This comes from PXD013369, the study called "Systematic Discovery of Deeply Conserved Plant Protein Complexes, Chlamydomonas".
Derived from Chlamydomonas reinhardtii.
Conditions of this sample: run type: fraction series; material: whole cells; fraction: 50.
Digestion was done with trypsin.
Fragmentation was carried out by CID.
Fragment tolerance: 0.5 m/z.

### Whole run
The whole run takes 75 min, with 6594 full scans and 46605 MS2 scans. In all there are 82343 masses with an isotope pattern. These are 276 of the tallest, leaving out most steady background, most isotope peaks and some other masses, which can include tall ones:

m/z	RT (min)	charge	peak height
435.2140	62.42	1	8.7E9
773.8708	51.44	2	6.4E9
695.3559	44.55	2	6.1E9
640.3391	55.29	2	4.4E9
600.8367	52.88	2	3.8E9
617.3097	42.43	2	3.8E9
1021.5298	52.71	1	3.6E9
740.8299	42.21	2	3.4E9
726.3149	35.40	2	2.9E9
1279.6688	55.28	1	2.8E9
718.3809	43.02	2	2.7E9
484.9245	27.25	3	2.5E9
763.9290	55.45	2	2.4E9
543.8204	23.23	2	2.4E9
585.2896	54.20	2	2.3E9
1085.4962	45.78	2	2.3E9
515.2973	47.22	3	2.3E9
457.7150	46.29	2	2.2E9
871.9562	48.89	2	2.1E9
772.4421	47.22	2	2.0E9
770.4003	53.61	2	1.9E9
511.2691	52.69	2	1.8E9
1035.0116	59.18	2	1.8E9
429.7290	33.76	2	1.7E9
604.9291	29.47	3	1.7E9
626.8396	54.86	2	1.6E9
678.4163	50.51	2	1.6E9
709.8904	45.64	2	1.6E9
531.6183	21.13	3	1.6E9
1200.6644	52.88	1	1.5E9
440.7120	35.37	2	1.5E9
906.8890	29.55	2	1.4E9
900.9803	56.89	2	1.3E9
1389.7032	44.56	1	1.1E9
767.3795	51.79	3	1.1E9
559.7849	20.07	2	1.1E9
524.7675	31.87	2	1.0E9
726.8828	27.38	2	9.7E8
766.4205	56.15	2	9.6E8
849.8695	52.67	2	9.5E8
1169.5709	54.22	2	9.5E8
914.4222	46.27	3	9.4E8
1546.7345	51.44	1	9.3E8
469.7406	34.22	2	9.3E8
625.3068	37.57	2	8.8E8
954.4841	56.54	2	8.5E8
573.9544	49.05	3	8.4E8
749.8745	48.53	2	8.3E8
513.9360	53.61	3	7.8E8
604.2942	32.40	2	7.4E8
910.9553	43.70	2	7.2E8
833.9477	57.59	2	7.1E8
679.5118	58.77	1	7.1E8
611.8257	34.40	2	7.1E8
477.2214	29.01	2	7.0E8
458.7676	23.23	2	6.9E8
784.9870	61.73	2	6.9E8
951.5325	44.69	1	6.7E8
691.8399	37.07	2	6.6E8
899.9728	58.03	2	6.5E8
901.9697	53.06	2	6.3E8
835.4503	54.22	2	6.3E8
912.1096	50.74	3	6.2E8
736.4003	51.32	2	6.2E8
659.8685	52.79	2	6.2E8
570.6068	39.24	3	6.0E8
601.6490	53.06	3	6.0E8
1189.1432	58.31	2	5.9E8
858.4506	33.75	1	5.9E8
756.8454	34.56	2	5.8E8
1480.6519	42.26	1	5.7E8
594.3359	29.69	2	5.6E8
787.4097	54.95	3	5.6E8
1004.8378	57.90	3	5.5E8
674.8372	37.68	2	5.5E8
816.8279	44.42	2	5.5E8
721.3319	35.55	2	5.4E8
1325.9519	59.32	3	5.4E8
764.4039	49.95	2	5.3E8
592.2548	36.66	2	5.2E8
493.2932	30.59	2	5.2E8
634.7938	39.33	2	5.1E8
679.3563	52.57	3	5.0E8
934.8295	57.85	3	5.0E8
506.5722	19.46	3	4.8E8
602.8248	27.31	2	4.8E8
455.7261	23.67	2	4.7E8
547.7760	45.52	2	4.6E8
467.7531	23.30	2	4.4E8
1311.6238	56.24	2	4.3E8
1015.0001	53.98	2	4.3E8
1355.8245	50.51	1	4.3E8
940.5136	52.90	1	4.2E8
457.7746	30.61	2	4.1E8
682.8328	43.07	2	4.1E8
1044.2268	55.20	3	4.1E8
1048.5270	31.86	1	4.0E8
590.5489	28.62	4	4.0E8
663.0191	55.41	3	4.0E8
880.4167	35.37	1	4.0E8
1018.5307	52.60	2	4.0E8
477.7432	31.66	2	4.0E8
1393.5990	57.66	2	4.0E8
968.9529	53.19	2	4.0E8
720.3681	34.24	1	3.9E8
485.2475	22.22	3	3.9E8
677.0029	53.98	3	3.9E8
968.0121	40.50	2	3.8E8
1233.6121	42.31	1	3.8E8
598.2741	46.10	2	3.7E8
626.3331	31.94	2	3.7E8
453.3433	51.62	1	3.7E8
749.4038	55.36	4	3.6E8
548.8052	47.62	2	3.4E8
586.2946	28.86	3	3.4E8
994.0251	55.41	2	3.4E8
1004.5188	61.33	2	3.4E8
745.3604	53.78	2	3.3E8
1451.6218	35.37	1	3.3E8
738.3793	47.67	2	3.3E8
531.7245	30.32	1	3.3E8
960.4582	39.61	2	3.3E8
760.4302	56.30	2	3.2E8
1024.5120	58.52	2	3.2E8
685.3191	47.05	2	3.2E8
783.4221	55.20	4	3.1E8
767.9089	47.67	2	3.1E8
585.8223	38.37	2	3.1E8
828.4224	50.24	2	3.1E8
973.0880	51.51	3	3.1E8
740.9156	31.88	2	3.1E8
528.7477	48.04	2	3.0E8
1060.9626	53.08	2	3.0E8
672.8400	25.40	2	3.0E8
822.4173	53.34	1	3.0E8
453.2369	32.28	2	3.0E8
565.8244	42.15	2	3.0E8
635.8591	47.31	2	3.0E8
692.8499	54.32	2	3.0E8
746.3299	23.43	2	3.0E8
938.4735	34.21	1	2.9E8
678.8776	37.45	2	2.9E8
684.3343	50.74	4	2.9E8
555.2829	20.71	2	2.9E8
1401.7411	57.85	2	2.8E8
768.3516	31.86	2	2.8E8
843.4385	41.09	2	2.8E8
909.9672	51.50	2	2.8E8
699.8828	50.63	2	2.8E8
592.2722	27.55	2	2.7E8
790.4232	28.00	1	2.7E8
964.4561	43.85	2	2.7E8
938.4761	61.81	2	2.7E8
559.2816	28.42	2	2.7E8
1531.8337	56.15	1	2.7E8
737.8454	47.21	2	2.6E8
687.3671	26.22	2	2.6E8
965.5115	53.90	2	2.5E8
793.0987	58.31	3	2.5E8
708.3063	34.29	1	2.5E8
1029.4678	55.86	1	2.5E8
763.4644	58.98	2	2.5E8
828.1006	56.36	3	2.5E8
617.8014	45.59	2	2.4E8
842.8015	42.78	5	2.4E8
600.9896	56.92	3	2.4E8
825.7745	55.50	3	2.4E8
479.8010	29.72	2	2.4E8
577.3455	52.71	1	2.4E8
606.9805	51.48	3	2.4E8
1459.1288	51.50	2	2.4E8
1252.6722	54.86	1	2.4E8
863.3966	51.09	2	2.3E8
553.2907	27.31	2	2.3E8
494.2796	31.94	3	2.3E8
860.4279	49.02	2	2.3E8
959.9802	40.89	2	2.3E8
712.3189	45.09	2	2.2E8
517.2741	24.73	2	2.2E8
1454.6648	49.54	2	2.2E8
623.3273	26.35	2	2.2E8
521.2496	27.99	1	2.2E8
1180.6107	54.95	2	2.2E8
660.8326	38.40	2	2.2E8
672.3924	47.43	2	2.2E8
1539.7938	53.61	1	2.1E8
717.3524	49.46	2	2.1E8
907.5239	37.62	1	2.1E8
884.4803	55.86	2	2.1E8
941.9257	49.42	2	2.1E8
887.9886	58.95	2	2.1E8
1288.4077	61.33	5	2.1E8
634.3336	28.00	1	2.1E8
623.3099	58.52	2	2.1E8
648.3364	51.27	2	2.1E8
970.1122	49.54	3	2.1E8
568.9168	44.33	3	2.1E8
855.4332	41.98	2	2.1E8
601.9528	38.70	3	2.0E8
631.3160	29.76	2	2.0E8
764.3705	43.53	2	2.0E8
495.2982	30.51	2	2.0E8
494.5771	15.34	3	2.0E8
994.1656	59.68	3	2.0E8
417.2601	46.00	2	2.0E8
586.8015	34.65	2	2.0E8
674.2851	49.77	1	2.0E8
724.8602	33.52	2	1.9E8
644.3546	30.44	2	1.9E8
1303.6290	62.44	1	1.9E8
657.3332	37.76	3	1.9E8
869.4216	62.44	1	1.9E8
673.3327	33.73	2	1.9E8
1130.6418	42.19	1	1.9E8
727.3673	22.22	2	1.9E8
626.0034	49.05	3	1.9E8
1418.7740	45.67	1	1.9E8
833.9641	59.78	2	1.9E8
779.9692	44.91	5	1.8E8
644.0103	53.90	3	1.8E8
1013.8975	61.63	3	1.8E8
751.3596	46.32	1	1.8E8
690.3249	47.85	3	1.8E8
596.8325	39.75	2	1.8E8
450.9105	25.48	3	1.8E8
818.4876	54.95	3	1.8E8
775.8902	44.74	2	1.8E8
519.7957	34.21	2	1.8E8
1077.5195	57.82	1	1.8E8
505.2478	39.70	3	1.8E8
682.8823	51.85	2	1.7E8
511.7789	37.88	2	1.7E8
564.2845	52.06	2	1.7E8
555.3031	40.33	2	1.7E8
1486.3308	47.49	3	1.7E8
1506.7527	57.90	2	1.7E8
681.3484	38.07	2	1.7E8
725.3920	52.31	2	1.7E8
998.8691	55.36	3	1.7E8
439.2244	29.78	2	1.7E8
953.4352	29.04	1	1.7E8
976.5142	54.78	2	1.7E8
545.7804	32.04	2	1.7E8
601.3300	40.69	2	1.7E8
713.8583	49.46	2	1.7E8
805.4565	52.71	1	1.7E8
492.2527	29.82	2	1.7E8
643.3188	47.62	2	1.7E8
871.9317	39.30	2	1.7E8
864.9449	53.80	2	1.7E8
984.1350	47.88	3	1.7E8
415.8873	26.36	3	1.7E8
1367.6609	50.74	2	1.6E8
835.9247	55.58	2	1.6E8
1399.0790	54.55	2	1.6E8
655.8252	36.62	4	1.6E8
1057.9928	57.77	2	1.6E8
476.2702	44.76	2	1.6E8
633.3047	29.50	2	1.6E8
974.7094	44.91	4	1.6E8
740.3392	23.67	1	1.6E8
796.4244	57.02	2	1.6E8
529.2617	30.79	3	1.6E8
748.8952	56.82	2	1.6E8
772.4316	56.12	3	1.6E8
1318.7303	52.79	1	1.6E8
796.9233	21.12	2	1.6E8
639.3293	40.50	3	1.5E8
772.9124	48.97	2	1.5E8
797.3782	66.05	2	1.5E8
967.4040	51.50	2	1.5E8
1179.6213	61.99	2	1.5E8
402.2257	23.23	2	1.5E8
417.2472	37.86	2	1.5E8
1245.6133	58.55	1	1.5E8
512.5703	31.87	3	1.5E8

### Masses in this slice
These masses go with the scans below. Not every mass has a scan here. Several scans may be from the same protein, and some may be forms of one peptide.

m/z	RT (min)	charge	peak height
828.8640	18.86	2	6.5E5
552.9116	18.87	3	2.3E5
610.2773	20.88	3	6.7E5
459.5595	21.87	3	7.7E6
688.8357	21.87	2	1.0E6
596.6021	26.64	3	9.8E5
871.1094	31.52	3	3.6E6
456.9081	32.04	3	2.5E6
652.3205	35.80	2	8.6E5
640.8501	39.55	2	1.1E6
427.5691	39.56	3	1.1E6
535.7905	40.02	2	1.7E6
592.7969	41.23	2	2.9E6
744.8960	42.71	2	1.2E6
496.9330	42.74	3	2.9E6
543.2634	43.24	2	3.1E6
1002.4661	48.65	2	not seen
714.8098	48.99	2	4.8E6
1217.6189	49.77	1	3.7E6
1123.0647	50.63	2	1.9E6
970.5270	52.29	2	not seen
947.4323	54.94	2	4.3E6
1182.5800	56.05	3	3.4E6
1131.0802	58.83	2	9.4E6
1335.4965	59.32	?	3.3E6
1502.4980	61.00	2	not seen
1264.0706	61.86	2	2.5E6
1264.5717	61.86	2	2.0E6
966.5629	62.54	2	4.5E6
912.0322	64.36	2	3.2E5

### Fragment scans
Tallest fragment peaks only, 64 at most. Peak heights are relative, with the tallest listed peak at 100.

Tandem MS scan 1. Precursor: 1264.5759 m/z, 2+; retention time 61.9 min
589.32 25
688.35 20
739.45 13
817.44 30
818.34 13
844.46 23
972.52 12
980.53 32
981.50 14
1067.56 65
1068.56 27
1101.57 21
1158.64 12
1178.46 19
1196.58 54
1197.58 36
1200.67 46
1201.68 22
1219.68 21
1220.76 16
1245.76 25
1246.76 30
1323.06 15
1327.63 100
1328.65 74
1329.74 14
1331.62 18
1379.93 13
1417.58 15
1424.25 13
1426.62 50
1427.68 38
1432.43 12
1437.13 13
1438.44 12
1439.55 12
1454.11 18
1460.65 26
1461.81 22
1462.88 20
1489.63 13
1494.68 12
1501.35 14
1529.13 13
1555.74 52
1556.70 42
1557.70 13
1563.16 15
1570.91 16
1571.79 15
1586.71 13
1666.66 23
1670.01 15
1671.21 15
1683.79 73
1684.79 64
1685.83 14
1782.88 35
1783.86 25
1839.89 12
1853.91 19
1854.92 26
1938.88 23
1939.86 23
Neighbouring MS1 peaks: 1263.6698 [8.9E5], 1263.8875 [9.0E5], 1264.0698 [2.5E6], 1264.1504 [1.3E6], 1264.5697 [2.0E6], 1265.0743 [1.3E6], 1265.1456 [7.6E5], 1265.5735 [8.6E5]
Sequences that fit:
  LC[Carbamidomethyl]DVGEAVQEVMESYEVELDGR selected as M+1, probability 99%
Source protein: Methionine aminopeptidase 2 (CHLRE_16g652100v5, A8J9E6)
Peak identities:
589.32  y5
688.35  y6
817.44  y7
818.34  y7 isotope
844.46  b8
972.52  b9
980.53  y8
981.50  y8 isotope
1067.56  y9
1068.56  y9 isotope
1101.57  b10
1196.58  y10
1197.58  y10 isotope
1200.67  b11
1201.68  b11 isotope
1327.63  y11
1328.65  y11 isotope
1331.62  b12
1426.62  y12
1427.68  y12 isotope
1460.65  b13
1461.81  b13 isotope
1555.74  y13
1556.70  y13 isotope
1683.79  y14
1684.79  y14 isotope
1782.88  y15
1783.86  y15 isotope
1839.89  b16
1853.91  y16
1854.92  y16 isotope
1938.88  b17
1939.86  b17 isotope

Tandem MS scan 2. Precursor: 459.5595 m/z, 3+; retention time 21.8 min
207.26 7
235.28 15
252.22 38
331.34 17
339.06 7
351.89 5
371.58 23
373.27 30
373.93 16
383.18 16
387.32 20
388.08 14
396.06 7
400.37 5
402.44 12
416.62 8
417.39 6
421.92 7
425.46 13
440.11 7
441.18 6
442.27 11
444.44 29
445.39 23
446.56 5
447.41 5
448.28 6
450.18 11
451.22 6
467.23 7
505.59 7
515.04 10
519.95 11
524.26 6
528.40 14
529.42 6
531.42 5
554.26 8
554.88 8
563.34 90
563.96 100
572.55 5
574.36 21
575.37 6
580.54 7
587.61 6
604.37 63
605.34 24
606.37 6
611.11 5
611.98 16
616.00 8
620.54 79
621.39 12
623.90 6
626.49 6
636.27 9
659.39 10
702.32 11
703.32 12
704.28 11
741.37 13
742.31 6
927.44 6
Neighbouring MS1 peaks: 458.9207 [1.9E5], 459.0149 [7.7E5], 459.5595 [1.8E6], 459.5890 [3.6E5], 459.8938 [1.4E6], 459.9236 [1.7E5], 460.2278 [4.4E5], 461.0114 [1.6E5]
Sequences that fit:
  HNPTWHC[Carbamidomethyl]IVGR, probability 99%
Source protein: Dynein 8 kDa light chain, flagellar outer arm (Q39580)
Peak identities:
252.22  b2
331.34  y3
371.58  y6++
387.32  b6++
444.44  y4
450.18  b4
467.23  b7++
515.04  y8++ or b8-H2O++
563.34  y9++
604.37  y5
605.34  y5 isotope
620.54  y10++
636.27  b5
741.37  y6
742.31  y6 isotope

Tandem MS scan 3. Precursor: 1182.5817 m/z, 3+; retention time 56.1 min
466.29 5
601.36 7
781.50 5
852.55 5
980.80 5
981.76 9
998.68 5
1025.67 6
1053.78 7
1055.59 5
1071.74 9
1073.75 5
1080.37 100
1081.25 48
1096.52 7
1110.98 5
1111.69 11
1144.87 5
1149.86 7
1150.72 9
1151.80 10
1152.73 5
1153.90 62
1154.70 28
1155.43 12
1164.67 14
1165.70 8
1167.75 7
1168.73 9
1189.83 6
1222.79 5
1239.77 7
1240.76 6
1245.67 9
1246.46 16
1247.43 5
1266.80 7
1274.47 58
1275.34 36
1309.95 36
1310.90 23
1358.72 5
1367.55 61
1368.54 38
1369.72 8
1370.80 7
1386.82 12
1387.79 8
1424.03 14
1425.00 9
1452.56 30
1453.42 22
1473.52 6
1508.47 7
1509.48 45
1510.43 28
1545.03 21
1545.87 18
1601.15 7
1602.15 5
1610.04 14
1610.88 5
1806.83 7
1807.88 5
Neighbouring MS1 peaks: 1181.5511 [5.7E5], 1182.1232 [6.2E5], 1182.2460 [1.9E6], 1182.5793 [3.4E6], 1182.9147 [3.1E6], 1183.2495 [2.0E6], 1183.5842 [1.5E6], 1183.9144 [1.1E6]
Sequences that fit:
  TLIEANGLDAGIAFPTGC[Carbamidomethyl]SLN[Deamidated]YVAAHWTPNAGDK, probability 80%
  TLIEANGLDAGIAFPTGC[Carbamidomethyl]SLNYVAAHWTPNAGDK selected as M+1, probability 5%
Source protein: Methionine aminopeptidase 2 (CHLRE_16g652100v5, A8J9E6)
Peak identities for the first candidate:
601.36  y6
981.76  y18++
998.68  b10
1025.67  y9
1055.59  b11
1071.74  y20-H2O++
1073.75  y31+++
1080.37  y20++
1096.52  y10
1111.69  y32+++
1150.72  b12-H2O or y11-NH3
1153.90  y21++
1167.75  y11
1168.73  b12
1239.77  b13
1240.76  b13 isotope
1246.46  y23++
1266.80  y12
1274.47  y24++
1309.95  y25++
1367.55  y26++
1386.82  b14
1387.79  b14 isotope
1424.03  y27++
1452.56  y28++
1473.52  b28++
1509.48  y29++
1545.03  y30++ or y14
1610.04  y31++

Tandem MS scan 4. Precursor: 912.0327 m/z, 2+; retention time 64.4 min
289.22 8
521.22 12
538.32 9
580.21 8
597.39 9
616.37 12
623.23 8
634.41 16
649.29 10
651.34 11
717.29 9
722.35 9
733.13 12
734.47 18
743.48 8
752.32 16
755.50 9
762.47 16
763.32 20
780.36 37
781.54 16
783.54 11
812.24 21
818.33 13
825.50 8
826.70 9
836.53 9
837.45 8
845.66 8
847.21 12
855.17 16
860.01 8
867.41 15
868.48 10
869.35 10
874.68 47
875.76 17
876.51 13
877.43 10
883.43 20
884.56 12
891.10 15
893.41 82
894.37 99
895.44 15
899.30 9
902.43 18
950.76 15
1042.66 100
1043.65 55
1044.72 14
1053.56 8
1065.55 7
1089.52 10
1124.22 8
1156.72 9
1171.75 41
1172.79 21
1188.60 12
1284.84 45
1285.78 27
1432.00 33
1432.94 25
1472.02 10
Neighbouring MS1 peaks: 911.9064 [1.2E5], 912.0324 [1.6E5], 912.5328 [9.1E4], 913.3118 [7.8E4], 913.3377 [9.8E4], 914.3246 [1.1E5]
Sequences that fit:
  GIGYFLEPLVVLGLFGK selected as M+1, probability 98%
Source protein: Uncharacterized protein (CHLRE_09g400367v5, A8J7U7)
Peak identities:
521.22  y5 or b5-NH3
538.32  b5
616.37  y6-H2O
634.41  y6
651.34  b6
762.47  b7-H2O
780.36  b7
781.54  b7 isotope
826.70  y15++
902.43  p-H2O++
1042.66  y10
1043.65  y10 isotope
1089.52  b10
1171.75  y11
1172.79  y11 isotope
1188.60  b11
1284.84  y12
1285.78  y12 isotope
1432.00  y13
1432.94  y13 isotope
1472.02  b14

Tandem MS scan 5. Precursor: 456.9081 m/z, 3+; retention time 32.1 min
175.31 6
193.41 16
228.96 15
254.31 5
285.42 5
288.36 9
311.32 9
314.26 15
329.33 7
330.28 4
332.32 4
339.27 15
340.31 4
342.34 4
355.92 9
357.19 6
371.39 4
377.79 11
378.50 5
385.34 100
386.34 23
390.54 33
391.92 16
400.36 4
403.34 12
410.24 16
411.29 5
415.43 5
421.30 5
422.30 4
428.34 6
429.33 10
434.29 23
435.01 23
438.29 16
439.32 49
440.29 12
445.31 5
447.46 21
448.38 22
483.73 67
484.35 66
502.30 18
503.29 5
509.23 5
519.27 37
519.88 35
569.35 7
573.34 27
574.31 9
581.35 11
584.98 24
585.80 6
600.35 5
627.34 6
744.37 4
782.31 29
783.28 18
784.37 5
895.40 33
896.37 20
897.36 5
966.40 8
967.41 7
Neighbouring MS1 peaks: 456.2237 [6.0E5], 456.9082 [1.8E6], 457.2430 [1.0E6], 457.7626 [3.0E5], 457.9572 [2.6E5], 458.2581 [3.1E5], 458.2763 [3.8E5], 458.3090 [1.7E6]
Sequences that fit:
  EAMAHPYLAPIR, probability 99%
Source protein: non-specific serine/threonine protein kinase (CHLRE_14g619166v5, A0A2K3CXV1)
Peak identities:
175.31  y1
193.41  y3++
228.96  y4++
285.42  y5++
288.36  y2
314.26  b3-H2O
332.32  b3
385.34  y3
386.34  y3 isotope
390.54  y10+++
391.92  b7-H2O++
403.34  b4
415.43  y7++
438.29  y4-H2O
448.38  b8-H2O++
483.73  y8++
519.27  y9++
569.35  y5
584.98  y10++
782.31  b7-H2O
783.28  b7-H2O isotope
895.40  b8-H2O
896.37  b8-H2O isotope
966.40  y8 or b9-H2O

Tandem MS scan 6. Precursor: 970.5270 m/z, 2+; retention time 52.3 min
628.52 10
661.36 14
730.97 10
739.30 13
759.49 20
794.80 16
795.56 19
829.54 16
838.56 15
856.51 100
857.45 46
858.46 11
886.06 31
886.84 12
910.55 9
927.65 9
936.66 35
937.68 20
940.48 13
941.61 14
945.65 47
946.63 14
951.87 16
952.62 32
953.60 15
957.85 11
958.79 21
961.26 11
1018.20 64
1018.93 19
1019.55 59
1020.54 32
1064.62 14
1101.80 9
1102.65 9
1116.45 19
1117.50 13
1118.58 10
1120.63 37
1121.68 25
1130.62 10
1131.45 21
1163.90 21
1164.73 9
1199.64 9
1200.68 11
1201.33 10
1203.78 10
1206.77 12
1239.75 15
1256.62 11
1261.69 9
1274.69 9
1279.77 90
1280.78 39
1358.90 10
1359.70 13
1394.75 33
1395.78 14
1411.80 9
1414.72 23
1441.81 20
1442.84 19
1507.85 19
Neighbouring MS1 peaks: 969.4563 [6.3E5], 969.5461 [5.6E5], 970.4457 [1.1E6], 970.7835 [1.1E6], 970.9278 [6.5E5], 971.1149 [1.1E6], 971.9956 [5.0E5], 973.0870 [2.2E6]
Sequences that fit:
  YGIVLDPQLEALVGTHSK, probability 90%
Source protein: non-specific serine/threonine protein kinase (CHLRE_14g619166v5, A0A2K3CXV1)
Peak identities:
628.52  y6
661.36  b6
941.61  y9
1199.64  b11
1261.69  y12-H2O
1279.77  y12
1280.78  y12 isotope
1394.75  y13
1395.78  y13 isotope
1411.80  b13
1507.85  y14

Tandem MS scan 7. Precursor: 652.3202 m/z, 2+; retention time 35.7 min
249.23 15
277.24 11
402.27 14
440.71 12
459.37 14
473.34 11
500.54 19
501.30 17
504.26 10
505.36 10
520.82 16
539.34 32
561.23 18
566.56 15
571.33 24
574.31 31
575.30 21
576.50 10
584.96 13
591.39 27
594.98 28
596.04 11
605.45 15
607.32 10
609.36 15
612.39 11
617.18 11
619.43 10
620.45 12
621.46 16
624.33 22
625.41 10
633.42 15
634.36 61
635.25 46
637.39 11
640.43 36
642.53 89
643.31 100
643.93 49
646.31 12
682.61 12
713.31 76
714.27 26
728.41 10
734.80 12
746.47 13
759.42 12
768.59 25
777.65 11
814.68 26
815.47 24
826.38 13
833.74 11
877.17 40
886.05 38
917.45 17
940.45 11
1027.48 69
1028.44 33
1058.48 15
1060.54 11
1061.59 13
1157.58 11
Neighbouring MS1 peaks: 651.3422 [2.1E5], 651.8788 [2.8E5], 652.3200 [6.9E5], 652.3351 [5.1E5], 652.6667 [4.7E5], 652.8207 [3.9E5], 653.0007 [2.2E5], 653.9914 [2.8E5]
Sequences that fit:
  LYSNLAAC[Carbamidomethyl]YTK, probability 99%
Source protein: STI1 domain-containing protein (CHLRE_03g189950v5, A0A2K3DY96)
Peak identities:
249.23  a2
277.24  b2
571.33  y4
574.31  b5-NH3
591.39  b5
624.33  y5-H2O
625.41  y5-H2O isotope
642.53  y5
643.31  p-H2O++
713.31  y6
714.27  y6 isotope
826.38  y7
940.45  y8
1027.48  y9
1028.44  y9 isotope
1157.58  b10

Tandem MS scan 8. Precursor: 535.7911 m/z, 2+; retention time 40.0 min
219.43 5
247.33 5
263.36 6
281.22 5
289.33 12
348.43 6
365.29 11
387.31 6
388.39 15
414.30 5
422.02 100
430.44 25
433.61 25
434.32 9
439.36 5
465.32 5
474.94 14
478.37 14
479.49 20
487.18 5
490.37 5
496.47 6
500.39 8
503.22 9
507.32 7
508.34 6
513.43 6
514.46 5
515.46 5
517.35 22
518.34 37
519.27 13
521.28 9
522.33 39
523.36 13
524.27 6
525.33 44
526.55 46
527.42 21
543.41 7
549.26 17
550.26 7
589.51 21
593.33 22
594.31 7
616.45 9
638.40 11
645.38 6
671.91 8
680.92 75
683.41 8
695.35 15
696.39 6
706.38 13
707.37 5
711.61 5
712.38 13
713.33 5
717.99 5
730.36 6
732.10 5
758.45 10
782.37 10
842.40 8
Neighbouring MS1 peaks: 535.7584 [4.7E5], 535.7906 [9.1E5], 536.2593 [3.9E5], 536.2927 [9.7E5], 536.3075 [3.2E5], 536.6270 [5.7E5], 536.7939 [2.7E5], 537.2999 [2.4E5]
Sequences that fit:
  LDFGIHVGGR, probability 99%
Source protein: Methionine aminopeptidase 2 (CHLRE_16g652100v5, A8J9E6)
Peak identities:
289.33  y3
388.39  y4
422.02  y8++
479.49  y9++
525.33  y5
526.55  p-H2O++
638.40  y6
683.41  b6
695.35  y7
696.39  y7 isotope
782.37  b7
842.40  y8

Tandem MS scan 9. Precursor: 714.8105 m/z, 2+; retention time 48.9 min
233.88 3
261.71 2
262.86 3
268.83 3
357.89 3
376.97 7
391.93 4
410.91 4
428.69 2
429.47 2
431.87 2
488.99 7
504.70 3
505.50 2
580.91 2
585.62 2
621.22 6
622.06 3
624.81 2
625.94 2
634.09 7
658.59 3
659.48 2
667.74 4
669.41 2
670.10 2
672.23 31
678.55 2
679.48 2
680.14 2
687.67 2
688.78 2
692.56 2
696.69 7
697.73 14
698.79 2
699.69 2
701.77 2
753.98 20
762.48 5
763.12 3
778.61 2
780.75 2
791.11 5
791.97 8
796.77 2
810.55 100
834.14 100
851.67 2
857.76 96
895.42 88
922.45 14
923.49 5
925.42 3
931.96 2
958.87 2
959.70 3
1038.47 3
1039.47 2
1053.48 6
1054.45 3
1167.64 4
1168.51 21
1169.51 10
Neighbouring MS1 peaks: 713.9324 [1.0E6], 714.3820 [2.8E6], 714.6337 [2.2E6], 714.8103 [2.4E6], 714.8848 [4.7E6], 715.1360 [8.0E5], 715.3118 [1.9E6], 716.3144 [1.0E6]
Sequences that fit:
  LFDMC[Carbamidomethyl]EELESR, probability 90%
Source protein: Methionine aminopeptidase 2 (CHLRE_16g652100v5, A8J9E6)
Peak identities:
762.48  y6
922.45  y7
923.49  y7 isotope
925.42  b7
1038.47  b8
1039.47  b8 isotope
1053.48  y8
1054.45  y8 isotope
1167.64  b9
1168.51  y9
1169.51  y9 isotope

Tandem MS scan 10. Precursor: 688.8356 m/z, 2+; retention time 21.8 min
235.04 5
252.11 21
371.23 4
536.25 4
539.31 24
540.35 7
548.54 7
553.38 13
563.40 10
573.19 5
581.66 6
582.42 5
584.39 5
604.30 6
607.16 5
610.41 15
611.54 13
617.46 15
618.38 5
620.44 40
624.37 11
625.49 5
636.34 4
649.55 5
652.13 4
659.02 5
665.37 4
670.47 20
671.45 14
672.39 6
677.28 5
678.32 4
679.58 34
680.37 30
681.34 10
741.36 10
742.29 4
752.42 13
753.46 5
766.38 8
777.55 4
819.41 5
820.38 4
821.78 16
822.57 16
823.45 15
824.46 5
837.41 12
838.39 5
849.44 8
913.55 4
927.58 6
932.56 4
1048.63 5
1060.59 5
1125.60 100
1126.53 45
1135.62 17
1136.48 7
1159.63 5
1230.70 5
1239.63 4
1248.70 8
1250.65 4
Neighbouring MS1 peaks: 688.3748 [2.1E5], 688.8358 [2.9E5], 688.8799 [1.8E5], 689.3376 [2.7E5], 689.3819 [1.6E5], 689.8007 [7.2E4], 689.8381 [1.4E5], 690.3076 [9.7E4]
Same neutral mass as scan 2, at another charge and at about the same time. The peaks in common include that scan's b2, b5, y5, y6, y6++, y9++ and y10++.
Sequences that fit:
  HNPTWHC[Carbamidomethyl]IVGR, probability 99%
Source protein: Dynein 8 kDa light chain, flagellar outer arm (Q39580)
Peak identities:
235.04  b2-NH3
252.11  b2
371.23  y6++
563.40  y9++
604.30  y5
620.44  y10++
636.34  b5
679.58  p-H2O++
741.36  y6
742.29  y6 isotope
927.58  y7
1125.60  y9
1126.53  y9 isotope
1239.63  y10

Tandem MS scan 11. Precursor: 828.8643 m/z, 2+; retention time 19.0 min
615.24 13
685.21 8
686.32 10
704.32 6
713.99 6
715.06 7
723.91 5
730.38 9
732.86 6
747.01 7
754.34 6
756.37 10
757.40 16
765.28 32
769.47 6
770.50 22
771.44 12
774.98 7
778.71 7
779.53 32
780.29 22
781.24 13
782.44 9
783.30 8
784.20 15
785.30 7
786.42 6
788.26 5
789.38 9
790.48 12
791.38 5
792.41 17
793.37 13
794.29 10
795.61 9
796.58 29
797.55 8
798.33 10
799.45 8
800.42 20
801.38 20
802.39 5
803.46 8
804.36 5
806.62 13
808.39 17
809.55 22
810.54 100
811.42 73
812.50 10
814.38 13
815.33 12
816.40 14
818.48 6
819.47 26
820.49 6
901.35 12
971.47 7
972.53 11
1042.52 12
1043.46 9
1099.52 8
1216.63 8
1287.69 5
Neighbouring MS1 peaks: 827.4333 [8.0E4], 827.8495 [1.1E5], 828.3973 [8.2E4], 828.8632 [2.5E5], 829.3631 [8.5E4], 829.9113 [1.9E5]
Sequences that fit:
  AAEAAEAAASGAAGGSGSGGH, probability 90%
Source protein: non-specific serine/threonine protein kinase (CHLRE_14g619166v5, A0A2K3CXV1)
Peak identities:
615.24  y8
685.21  b8
686.32  y9
756.37  b9
757.40  y10
814.38  y11
901.35  y12
971.47  b12
972.53  y13
1042.52  b13
1043.46  y14
1099.52  b14

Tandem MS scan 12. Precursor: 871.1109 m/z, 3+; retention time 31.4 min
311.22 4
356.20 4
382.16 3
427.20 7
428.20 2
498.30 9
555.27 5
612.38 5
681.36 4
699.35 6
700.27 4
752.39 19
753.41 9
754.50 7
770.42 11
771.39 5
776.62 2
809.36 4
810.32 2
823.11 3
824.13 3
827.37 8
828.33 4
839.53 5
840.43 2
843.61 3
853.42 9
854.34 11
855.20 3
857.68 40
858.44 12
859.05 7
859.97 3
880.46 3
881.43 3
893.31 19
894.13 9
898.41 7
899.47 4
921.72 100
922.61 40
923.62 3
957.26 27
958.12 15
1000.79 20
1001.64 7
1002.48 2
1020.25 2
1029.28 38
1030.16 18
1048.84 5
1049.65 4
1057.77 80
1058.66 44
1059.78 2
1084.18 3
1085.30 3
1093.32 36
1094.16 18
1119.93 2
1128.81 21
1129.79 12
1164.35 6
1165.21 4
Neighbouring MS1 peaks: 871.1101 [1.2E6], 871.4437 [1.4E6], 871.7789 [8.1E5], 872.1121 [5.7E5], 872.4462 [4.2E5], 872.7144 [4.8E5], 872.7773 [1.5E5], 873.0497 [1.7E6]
Sequences that fit:
  AAAAAAAGGSAGAPSATGTSAAMPALKPGEK, probability 90%
Source protein: Methionine aminopeptidase 2 (CHLRE_16g652100v5, A8J9E6)
Peak identities:
356.20  b5
427.20  b6
428.20  b6 isotope
498.30  b7
555.27  b8
612.38  b9
681.36  b10-H2O
699.35  b10
752.39  b11-H2O
753.41  b11-H2O isotope
770.42  b11
771.39  b11 isotope
827.37  b12
828.33  b12 isotope
839.53  y8
840.43  y8 isotope
857.68  y18++
880.46  b13-H2O
893.31  y19++
898.41  b13
899.47  b13 isotope
921.72  y20++
957.26  y21++
1000.79  y22++
1029.28  y23++
1057.77  y24++
1093.32  y25++
1128.81  y26++
1164.35  y27++

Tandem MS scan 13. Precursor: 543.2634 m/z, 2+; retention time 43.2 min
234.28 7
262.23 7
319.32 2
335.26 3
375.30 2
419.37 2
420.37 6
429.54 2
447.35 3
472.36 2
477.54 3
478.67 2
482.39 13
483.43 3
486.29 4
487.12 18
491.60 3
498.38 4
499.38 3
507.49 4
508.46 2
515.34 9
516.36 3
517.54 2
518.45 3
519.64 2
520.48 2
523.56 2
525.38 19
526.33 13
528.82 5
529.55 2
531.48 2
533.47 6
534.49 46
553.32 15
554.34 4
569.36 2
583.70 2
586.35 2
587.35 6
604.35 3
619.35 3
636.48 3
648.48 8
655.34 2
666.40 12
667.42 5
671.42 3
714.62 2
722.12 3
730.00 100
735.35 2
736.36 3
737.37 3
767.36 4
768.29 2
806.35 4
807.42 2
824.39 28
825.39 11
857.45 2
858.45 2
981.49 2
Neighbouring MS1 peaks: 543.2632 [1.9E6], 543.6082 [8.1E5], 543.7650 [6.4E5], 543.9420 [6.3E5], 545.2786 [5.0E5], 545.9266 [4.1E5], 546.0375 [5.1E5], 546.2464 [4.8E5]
Sequences that fit:
  NFGTLAFC[Carbamidomethyl]R, probability 99%
Source protein: Methionine aminopeptidase 2 (CHLRE_16g652100v5, A8J9E6)
Peak identities:
234.28  a2
262.23  b2
319.32  b3
335.26  y2
420.37  b4
482.39  y3
483.43  y3 isotope
515.34  b5-H2O
533.47  b5
534.49  p-H2O++
553.32  y4
554.34  y4 isotope
586.35  b6-H2O
587.35  b6-NH3
604.35  b6
666.40  y5
667.42  y5 isotope
767.36  y6
768.29  y6 isotope
824.39  y7
825.39  y7 isotope

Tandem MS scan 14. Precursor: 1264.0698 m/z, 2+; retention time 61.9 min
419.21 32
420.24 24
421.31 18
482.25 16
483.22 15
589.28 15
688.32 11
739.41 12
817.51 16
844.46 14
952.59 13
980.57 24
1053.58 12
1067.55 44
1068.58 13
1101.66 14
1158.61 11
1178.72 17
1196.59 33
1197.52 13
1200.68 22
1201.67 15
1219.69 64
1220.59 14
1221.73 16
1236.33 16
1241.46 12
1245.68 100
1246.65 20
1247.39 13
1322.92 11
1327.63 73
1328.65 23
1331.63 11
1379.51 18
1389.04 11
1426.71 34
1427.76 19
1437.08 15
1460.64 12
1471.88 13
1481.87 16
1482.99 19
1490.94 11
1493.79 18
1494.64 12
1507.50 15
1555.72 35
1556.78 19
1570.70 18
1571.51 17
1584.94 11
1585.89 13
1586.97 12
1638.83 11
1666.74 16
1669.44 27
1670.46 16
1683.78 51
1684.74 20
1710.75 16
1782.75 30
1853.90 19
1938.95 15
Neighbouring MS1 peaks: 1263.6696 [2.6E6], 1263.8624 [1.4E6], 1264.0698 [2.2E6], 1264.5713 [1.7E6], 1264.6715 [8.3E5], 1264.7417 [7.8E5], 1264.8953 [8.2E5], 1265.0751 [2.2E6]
Sequences that fit:
  LC[Carbamidomethyl]DVGEAVQEVMESYEVELDGR, probability 99%
Source protein: Methionine aminopeptidase 2 (CHLRE_16g652100v5, A8J9E6)
Peak identities:
589.28  y5
688.32  y6
817.51  y7
844.46  b8
980.57  y8
1067.55  y9
1068.58  y9 isotope
1101.66  b10
1196.59  y10
1197.52  y10 isotope
1200.68  b11
1201.67  b11 isotope
1327.63  y11
1328.65  y11 isotope
1331.63  b12
1426.71  y12
1427.76  y12 isotope
1460.64  b13
1555.72  y13
1556.78  y13 isotope
1666.74  y14-NH3
1683.78  y14
1684.74  y14 isotope
1710.75  b15
1782.75  y15
1853.90  y16
1938.95  b17

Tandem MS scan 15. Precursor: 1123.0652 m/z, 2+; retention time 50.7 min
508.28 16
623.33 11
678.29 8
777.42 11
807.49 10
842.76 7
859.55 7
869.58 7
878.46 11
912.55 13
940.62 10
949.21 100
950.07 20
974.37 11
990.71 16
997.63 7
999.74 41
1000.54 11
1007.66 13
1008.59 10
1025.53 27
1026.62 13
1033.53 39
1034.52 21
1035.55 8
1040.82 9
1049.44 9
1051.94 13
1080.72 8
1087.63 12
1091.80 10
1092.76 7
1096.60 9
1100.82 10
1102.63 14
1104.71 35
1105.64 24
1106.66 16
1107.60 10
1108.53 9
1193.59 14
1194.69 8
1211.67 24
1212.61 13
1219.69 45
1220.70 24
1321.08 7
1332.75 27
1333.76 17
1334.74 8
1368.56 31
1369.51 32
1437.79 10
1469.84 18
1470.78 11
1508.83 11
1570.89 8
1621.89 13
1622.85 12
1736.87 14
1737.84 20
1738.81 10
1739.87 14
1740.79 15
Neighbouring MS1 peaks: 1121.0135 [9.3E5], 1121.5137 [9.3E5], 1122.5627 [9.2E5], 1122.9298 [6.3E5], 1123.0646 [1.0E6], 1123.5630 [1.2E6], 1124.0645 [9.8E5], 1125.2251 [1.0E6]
Sequences that fit:
  FVTPDNTHLVSPEAIDFVDK selected as M+1, probability 99%
Source protein: non-specific serine/threonine protein kinase (CHLRE_14g619166v5, A0A2K3CXV1)
Peak identities:
508.28  y4
623.33  y5
807.49  y7
842.76  y15++
912.55  b8
949.21  y17++
997.63  a9
999.74  y18++
1025.53  b9
1026.62  b9 isotope
1033.53  y9
1034.52  y9 isotope
1096.60  a10
1193.59  b11-H2O
1194.69  b11-H2O isotope
1211.67  b11
1212.61  b11 isotope
1219.69  y11
1220.70  y11 isotope
1332.75  y12
1333.76  y12 isotope
1437.79  b13
1469.84  y13
1470.78  y13 isotope
1508.83  b14
1570.89  y14
1621.89  b15
1622.85  b15 isotope
1736.87  b16

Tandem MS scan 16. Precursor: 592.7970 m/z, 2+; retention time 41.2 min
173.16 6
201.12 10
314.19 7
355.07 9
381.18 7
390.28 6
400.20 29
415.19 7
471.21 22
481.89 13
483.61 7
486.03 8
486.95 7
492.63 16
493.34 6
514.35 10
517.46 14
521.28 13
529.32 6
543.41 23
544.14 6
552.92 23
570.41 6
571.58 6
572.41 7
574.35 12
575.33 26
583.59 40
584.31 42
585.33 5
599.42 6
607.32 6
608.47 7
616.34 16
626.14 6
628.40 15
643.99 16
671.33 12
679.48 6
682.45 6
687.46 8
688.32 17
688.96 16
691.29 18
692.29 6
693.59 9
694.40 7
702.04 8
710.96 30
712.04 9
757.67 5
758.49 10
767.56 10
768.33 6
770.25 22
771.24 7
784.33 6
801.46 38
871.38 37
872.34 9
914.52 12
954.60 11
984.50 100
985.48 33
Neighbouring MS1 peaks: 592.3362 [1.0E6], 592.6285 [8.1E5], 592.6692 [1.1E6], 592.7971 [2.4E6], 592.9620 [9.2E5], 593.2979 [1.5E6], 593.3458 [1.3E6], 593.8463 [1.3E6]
Sequences that fit:
  TVLTYDDVMK, probability 99%
Source protein: Methionine aminopeptidase 2 (CHLRE_16g652100v5, A8J9E6)
Peak identities:
173.16  a2
201.12  b2
314.19  b3
415.19  b4
583.59  p-H2O++
607.32  y5
770.25  y6
771.24  y6 isotope
871.38  y7
872.34  y7 isotope
984.50  y8
985.48  y8 isotope

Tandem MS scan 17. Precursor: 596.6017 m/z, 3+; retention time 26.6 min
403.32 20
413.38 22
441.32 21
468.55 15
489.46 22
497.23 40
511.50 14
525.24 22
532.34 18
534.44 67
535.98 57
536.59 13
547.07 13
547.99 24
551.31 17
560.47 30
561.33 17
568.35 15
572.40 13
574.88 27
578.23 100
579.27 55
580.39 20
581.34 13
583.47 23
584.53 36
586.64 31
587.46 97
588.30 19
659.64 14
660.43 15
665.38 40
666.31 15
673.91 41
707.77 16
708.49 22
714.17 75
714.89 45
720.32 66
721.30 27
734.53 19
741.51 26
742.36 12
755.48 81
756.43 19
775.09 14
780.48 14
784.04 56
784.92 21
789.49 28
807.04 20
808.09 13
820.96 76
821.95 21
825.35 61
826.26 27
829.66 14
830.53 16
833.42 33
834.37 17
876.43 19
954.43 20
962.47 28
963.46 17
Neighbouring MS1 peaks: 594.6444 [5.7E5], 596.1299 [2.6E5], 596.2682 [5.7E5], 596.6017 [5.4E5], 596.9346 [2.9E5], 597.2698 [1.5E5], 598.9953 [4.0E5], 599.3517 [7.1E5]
Sequences that fit:
  GYVREDLEC[Carbamidomethyl]SHYMK selected as M+1, probability 99%
Source protein: Methionine aminopeptidase 2 (CHLRE_16g652100v5, A8J9E6)
Peak identities:
441.32  y3
534.44  y8++
578.23  y4
665.38  y5
666.31  y5 isotope
673.91  b11++
720.32  b6
721.30  b6 isotope
734.53  y11++
755.48  b12++
784.04  y12++
820.96  b13++
825.35  y6
826.26  y6 isotope
833.42  b7
834.37  b7 isotope
954.43  y7
962.47  b8
963.46  b8 isotope

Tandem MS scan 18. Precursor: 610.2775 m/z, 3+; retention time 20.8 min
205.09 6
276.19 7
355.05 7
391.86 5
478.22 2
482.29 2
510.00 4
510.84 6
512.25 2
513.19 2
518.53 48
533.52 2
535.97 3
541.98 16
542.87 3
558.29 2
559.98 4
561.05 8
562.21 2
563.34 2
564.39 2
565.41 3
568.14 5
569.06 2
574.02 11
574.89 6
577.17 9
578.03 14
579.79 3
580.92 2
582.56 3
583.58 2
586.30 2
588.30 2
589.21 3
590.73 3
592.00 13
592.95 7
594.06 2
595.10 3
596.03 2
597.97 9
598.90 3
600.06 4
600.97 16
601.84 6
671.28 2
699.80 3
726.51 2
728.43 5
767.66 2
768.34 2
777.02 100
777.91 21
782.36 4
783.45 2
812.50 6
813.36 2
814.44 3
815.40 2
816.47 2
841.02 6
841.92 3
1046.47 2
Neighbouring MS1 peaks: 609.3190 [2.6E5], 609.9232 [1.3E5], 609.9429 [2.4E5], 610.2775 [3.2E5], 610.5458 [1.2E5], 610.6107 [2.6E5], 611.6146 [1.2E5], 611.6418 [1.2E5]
Sequences that fit:
  FGAPGGGEDEEPASATAHK selected as M+1, probability 99%
Source protein: STI1 domain-containing protein (CHLRE_03g189950v5, A0A2K3DY96)
Peak identities:
205.09  b2
276.19  b3
518.53  y16+++
541.98  y17+++
561.05  y18+++
578.03  y11++
671.28  y13++
699.80  y14++
777.02  y16++
782.36  y8
783.45  y8 isotope
812.50  y17++
841.02  y18++
1046.47  b11

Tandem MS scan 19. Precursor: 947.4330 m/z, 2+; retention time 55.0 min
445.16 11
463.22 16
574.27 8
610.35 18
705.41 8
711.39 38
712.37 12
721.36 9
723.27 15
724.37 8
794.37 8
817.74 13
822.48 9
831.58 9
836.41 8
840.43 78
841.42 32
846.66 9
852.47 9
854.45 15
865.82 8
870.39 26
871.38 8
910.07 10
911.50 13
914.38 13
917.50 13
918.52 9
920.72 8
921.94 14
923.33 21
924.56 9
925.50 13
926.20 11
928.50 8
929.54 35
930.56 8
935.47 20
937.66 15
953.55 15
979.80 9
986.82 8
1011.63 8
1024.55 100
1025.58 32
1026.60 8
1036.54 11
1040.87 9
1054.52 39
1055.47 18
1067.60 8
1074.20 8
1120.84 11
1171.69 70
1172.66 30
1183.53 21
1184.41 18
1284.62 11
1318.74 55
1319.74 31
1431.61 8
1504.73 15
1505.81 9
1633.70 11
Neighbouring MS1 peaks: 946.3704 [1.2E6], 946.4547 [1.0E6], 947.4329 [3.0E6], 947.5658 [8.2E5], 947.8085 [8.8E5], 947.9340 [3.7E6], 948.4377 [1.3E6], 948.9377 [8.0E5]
Sequences that fit:
  MEEGEFFAIETFGTTGK, probability 99%
Source protein: Methionine aminopeptidase 2 (CHLRE_16g652100v5, A8J9E6)
Peak identities:
463.22  y5
610.35  y6
711.39  y7
712.37  y7 isotope
723.27  b6
840.43  y8
841.42  y8 isotope
870.39  b7
871.38  b7 isotope
923.33  b8-H2O
935.47  y9-H2O
953.55  y9
1024.55  y10
1025.58  y10 isotope
1036.54  b9-H2O
1054.52  b9
1055.47  b9 isotope
1171.69  y11
1172.66  y11 isotope
1183.53  b10
1184.41  b10 isotope
1284.62  b11
1318.74  y12
1319.74  y12 isotope
1431.61  b12
1504.73  y14
1505.81  y14 isotope
1633.70  y15

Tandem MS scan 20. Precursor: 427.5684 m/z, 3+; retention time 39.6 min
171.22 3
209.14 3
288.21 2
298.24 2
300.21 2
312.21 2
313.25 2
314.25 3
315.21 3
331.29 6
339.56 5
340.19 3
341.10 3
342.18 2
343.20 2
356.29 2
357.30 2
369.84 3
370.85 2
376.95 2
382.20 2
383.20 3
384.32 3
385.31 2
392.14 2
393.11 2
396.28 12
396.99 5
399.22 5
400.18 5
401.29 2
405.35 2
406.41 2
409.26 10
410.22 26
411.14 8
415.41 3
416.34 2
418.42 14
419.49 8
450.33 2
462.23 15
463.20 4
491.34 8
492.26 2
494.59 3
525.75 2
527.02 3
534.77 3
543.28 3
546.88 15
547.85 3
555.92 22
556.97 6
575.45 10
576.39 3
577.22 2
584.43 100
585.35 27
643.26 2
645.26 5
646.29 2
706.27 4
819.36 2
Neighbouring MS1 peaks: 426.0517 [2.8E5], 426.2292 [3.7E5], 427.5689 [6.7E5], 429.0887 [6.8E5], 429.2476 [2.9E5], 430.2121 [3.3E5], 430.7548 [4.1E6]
Sequences that fit:
  LGEDKYLMALK, probability 99%
Source protein: Methionine aminopeptidase 2 (CHLRE_16g652100v5, A8J9E6)
Peak identities:
171.22  b2
331.29  y3
369.84  y6++
410.22  b7++
462.23  y4
463.20  y4 isotope
491.34  y8++
543.28  b5
546.88  y9-H2O++
555.92  y9++
575.45  y5
576.39  y5 isotope
584.43  y10++
706.27  b6

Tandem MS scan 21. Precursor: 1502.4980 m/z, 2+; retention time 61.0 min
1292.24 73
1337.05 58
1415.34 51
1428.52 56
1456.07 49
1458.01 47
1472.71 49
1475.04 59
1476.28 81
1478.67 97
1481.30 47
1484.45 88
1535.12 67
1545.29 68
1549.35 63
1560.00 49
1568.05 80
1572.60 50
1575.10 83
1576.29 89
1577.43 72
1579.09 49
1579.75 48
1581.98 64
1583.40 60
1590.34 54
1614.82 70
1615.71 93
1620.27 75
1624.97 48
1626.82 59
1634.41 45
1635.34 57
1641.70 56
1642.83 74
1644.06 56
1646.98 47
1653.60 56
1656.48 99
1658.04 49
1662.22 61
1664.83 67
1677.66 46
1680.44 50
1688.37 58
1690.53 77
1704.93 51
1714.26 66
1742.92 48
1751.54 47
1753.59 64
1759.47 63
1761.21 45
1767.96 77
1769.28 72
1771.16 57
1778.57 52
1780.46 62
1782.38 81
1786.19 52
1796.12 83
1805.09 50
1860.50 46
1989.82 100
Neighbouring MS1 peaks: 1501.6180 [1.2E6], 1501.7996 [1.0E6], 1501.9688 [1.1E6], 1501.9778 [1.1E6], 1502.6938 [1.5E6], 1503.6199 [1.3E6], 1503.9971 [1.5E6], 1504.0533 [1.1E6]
Sequences that fit: unidentified

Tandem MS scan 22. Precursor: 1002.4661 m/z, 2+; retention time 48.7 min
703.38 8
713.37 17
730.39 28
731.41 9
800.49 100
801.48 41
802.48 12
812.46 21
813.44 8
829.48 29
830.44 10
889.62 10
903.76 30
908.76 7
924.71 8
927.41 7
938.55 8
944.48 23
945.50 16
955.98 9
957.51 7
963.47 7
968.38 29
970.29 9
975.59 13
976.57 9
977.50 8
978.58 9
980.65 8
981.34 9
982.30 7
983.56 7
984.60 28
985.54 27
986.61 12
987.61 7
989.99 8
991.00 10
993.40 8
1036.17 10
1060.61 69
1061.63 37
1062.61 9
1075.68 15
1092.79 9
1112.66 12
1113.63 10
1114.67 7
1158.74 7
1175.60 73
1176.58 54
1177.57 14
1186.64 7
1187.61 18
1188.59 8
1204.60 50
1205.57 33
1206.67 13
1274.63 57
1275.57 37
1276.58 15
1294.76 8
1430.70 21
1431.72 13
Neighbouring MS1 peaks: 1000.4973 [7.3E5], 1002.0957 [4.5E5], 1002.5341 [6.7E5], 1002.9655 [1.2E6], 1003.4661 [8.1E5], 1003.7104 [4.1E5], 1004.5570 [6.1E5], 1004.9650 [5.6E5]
Sequences that fit:
  NLC[Carbamidomethyl]DAGVVDPYPPLC[Carbamidomethyl]DAK, probability 90%
Source protein: Methionine aminopeptidase 2 (CHLRE_16g652100v5, A8J9E6)
Peak identities:
703.38  y6
713.37  b7-NH3
730.39  b7
731.41  b7 isotope
800.49  y7
801.48  y7 isotope
812.46  b8-NH3
813.44  b8-NH3 isotope
829.48  b8
830.44  b8 isotope
927.41  b9-NH3
944.48  b9
963.47  y8
1060.61  y9
1061.63  y9 isotope
1175.60  y10
1176.58  y10 isotope
1186.64  b11-H2O
1187.61  b11-NH3
1188.59  b11-NH3 isotope
1204.60  b11
1205.57  b11 isotope
1274.63  y11
1275.57  y11 isotope
1430.70  y13
1431.72  y13 isotope

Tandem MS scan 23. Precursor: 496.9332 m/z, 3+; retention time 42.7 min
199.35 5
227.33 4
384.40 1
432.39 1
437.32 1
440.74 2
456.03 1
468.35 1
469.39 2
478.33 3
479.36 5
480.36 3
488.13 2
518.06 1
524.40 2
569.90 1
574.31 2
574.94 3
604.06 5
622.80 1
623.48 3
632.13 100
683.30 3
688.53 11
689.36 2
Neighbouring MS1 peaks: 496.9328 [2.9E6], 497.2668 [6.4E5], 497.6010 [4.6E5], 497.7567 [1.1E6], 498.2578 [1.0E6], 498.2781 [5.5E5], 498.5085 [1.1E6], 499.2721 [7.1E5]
Sequences that fit:
  IIDSAFTVHFNPK, probability 90%
Source protein: Methionine aminopeptidase 2 (CHLRE_16g652100v5, A8J9E6)
Peak identities:
199.35  a2
574.31  y10++
632.13  y11++
688.53  y12++

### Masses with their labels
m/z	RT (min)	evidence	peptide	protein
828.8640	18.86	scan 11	AAEAAEAAASGAAGGSGSGGH	non-specific serine/threonine protein kinase (A0A2K3CXV1)
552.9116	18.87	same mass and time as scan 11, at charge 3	AAEAAEAAASGAAGGSGSGGH	non-specific serine/threonine protein kinase (A0A2K3CXV1)
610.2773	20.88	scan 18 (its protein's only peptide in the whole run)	FGAPGGGEDEEPASATAHK selected as M+1	STI1 domain-containing protein (A0A2K3DY96) (rests on one peptide)
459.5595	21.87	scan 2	HNPTWHC[Carbamidomethyl]IVGR	Dynein 8 kDa light chain, flagellar outer arm (Q39580)
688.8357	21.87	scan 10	HNPTWHC[Carbamidomethyl]IVGR	Dynein 8 kDa light chain, flagellar outer arm (Q39580)
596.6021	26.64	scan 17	GYVREDLEC[Carbamidomethyl]SHYMK selected as M+1	Methionine aminopeptidase 2 (A8J9E6)
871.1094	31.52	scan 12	AAAAAAAGGSAGAPSATGTSAAMPALKPGEK	Methionine aminopeptidase 2 (A8J9E6)
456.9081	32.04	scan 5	EAMAHPYLAPIR	non-specific serine/threonine protein kinase (A0A2K3CXV1)
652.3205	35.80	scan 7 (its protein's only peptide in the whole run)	LYSNLAAC[Carbamidomethyl]YTK	STI1 domain-containing protein (A0A2K3DY96) (rests on one peptide)
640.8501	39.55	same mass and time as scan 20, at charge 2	LGEDKYLMALK	Methionine aminopeptidase 2 (A8J9E6)
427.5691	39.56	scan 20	LGEDKYLMALK	Methionine aminopeptidase 2 (A8J9E6)
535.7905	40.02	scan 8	LDFGIHVGGR	Methionine aminopeptidase 2 (A8J9E6)
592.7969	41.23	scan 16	TVLTYDDVMK	Methionine aminopeptidase 2 (A8J9E6)
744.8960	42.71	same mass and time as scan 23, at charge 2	IIDSAFTVHFNPK	Methionine aminopeptidase 2 (A8J9E6)
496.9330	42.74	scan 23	IIDSAFTVHFNPK	Methionine aminopeptidase 2 (A8J9E6)
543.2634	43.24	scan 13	NFGTLAFC[Carbamidomethyl]R	Methionine aminopeptidase 2 (A8J9E6)
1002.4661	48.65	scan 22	NLC[Carbamidomethyl]DAGVVDPYPPLC[Carbamidomethyl]DAK	Methionine aminopeptidase 2 (A8J9E6)
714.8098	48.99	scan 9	LFDMC[Carbamidomethyl]EELESR	Methionine aminopeptidase 2 (A8J9E6)
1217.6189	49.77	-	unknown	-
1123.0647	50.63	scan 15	FVTPDNTHLVSPEAIDFVDK selected as M+1	non-specific serine/threonine protein kinase (A0A2K3CXV1)
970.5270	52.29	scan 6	YGIVLDPQLEALVGTHSK	non-specific serine/threonine protein kinase (A0A2K3CXV1)
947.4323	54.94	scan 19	MEEGEFFAIETFGTTGK	Methionine aminopeptidase 2 (A8J9E6)
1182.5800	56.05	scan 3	TLIEANGLDAGIAFPTGC[Carbamidomethyl]SLN[Deamidated]YVAAHWTPNAGDK (uncertain)	Methionine aminopeptidase 2 (A8J9E6)
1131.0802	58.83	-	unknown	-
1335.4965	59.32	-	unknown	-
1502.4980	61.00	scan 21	unknown	-
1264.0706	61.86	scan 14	LC[Carbamidomethyl]DVGEAVQEVMESYEVELDGR	Methionine aminopeptidase 2 (A8J9E6)
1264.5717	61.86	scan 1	LC[Carbamidomethyl]DVGEAVQEVMESYEVELDGR selected as M+1	Methionine aminopeptidase 2 (A8J9E6)
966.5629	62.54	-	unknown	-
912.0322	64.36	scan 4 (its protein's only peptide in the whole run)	GIGYFLEPLVVLGLFGK selected as M+1	Uncharacterized protein (A8J7U7) (rests on one peptide)

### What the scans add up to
- Scans 1, 3, 8, 9, 12, 13, 14, 16, 17, 19, 20, 22 and 23: 12 peptides of Methionine aminopeptidase 2 (CHLRE_16g652100v5, A8J9E6). These scans cover residues 116-146, 225-235, 238-304, 329-350, 387-417, 441-449 and 455-483 of its 510 residues.
- Scans 5, 6, 11 and 15: 4 peptides of non-specific serine/threonine protein kinase (CHLRE_14g619166v5, A0A2K3CXV1). These scans cover residues 234-251, 257-276 and 290-322 of its 322 residues.
- Scans 7 and 18: 2 peptides of STI1 domain-containing protein (CHLRE_03g189950v5, A0A2K3DY96). These scans cover residues 187-205 and 424-434 of its 577 residues.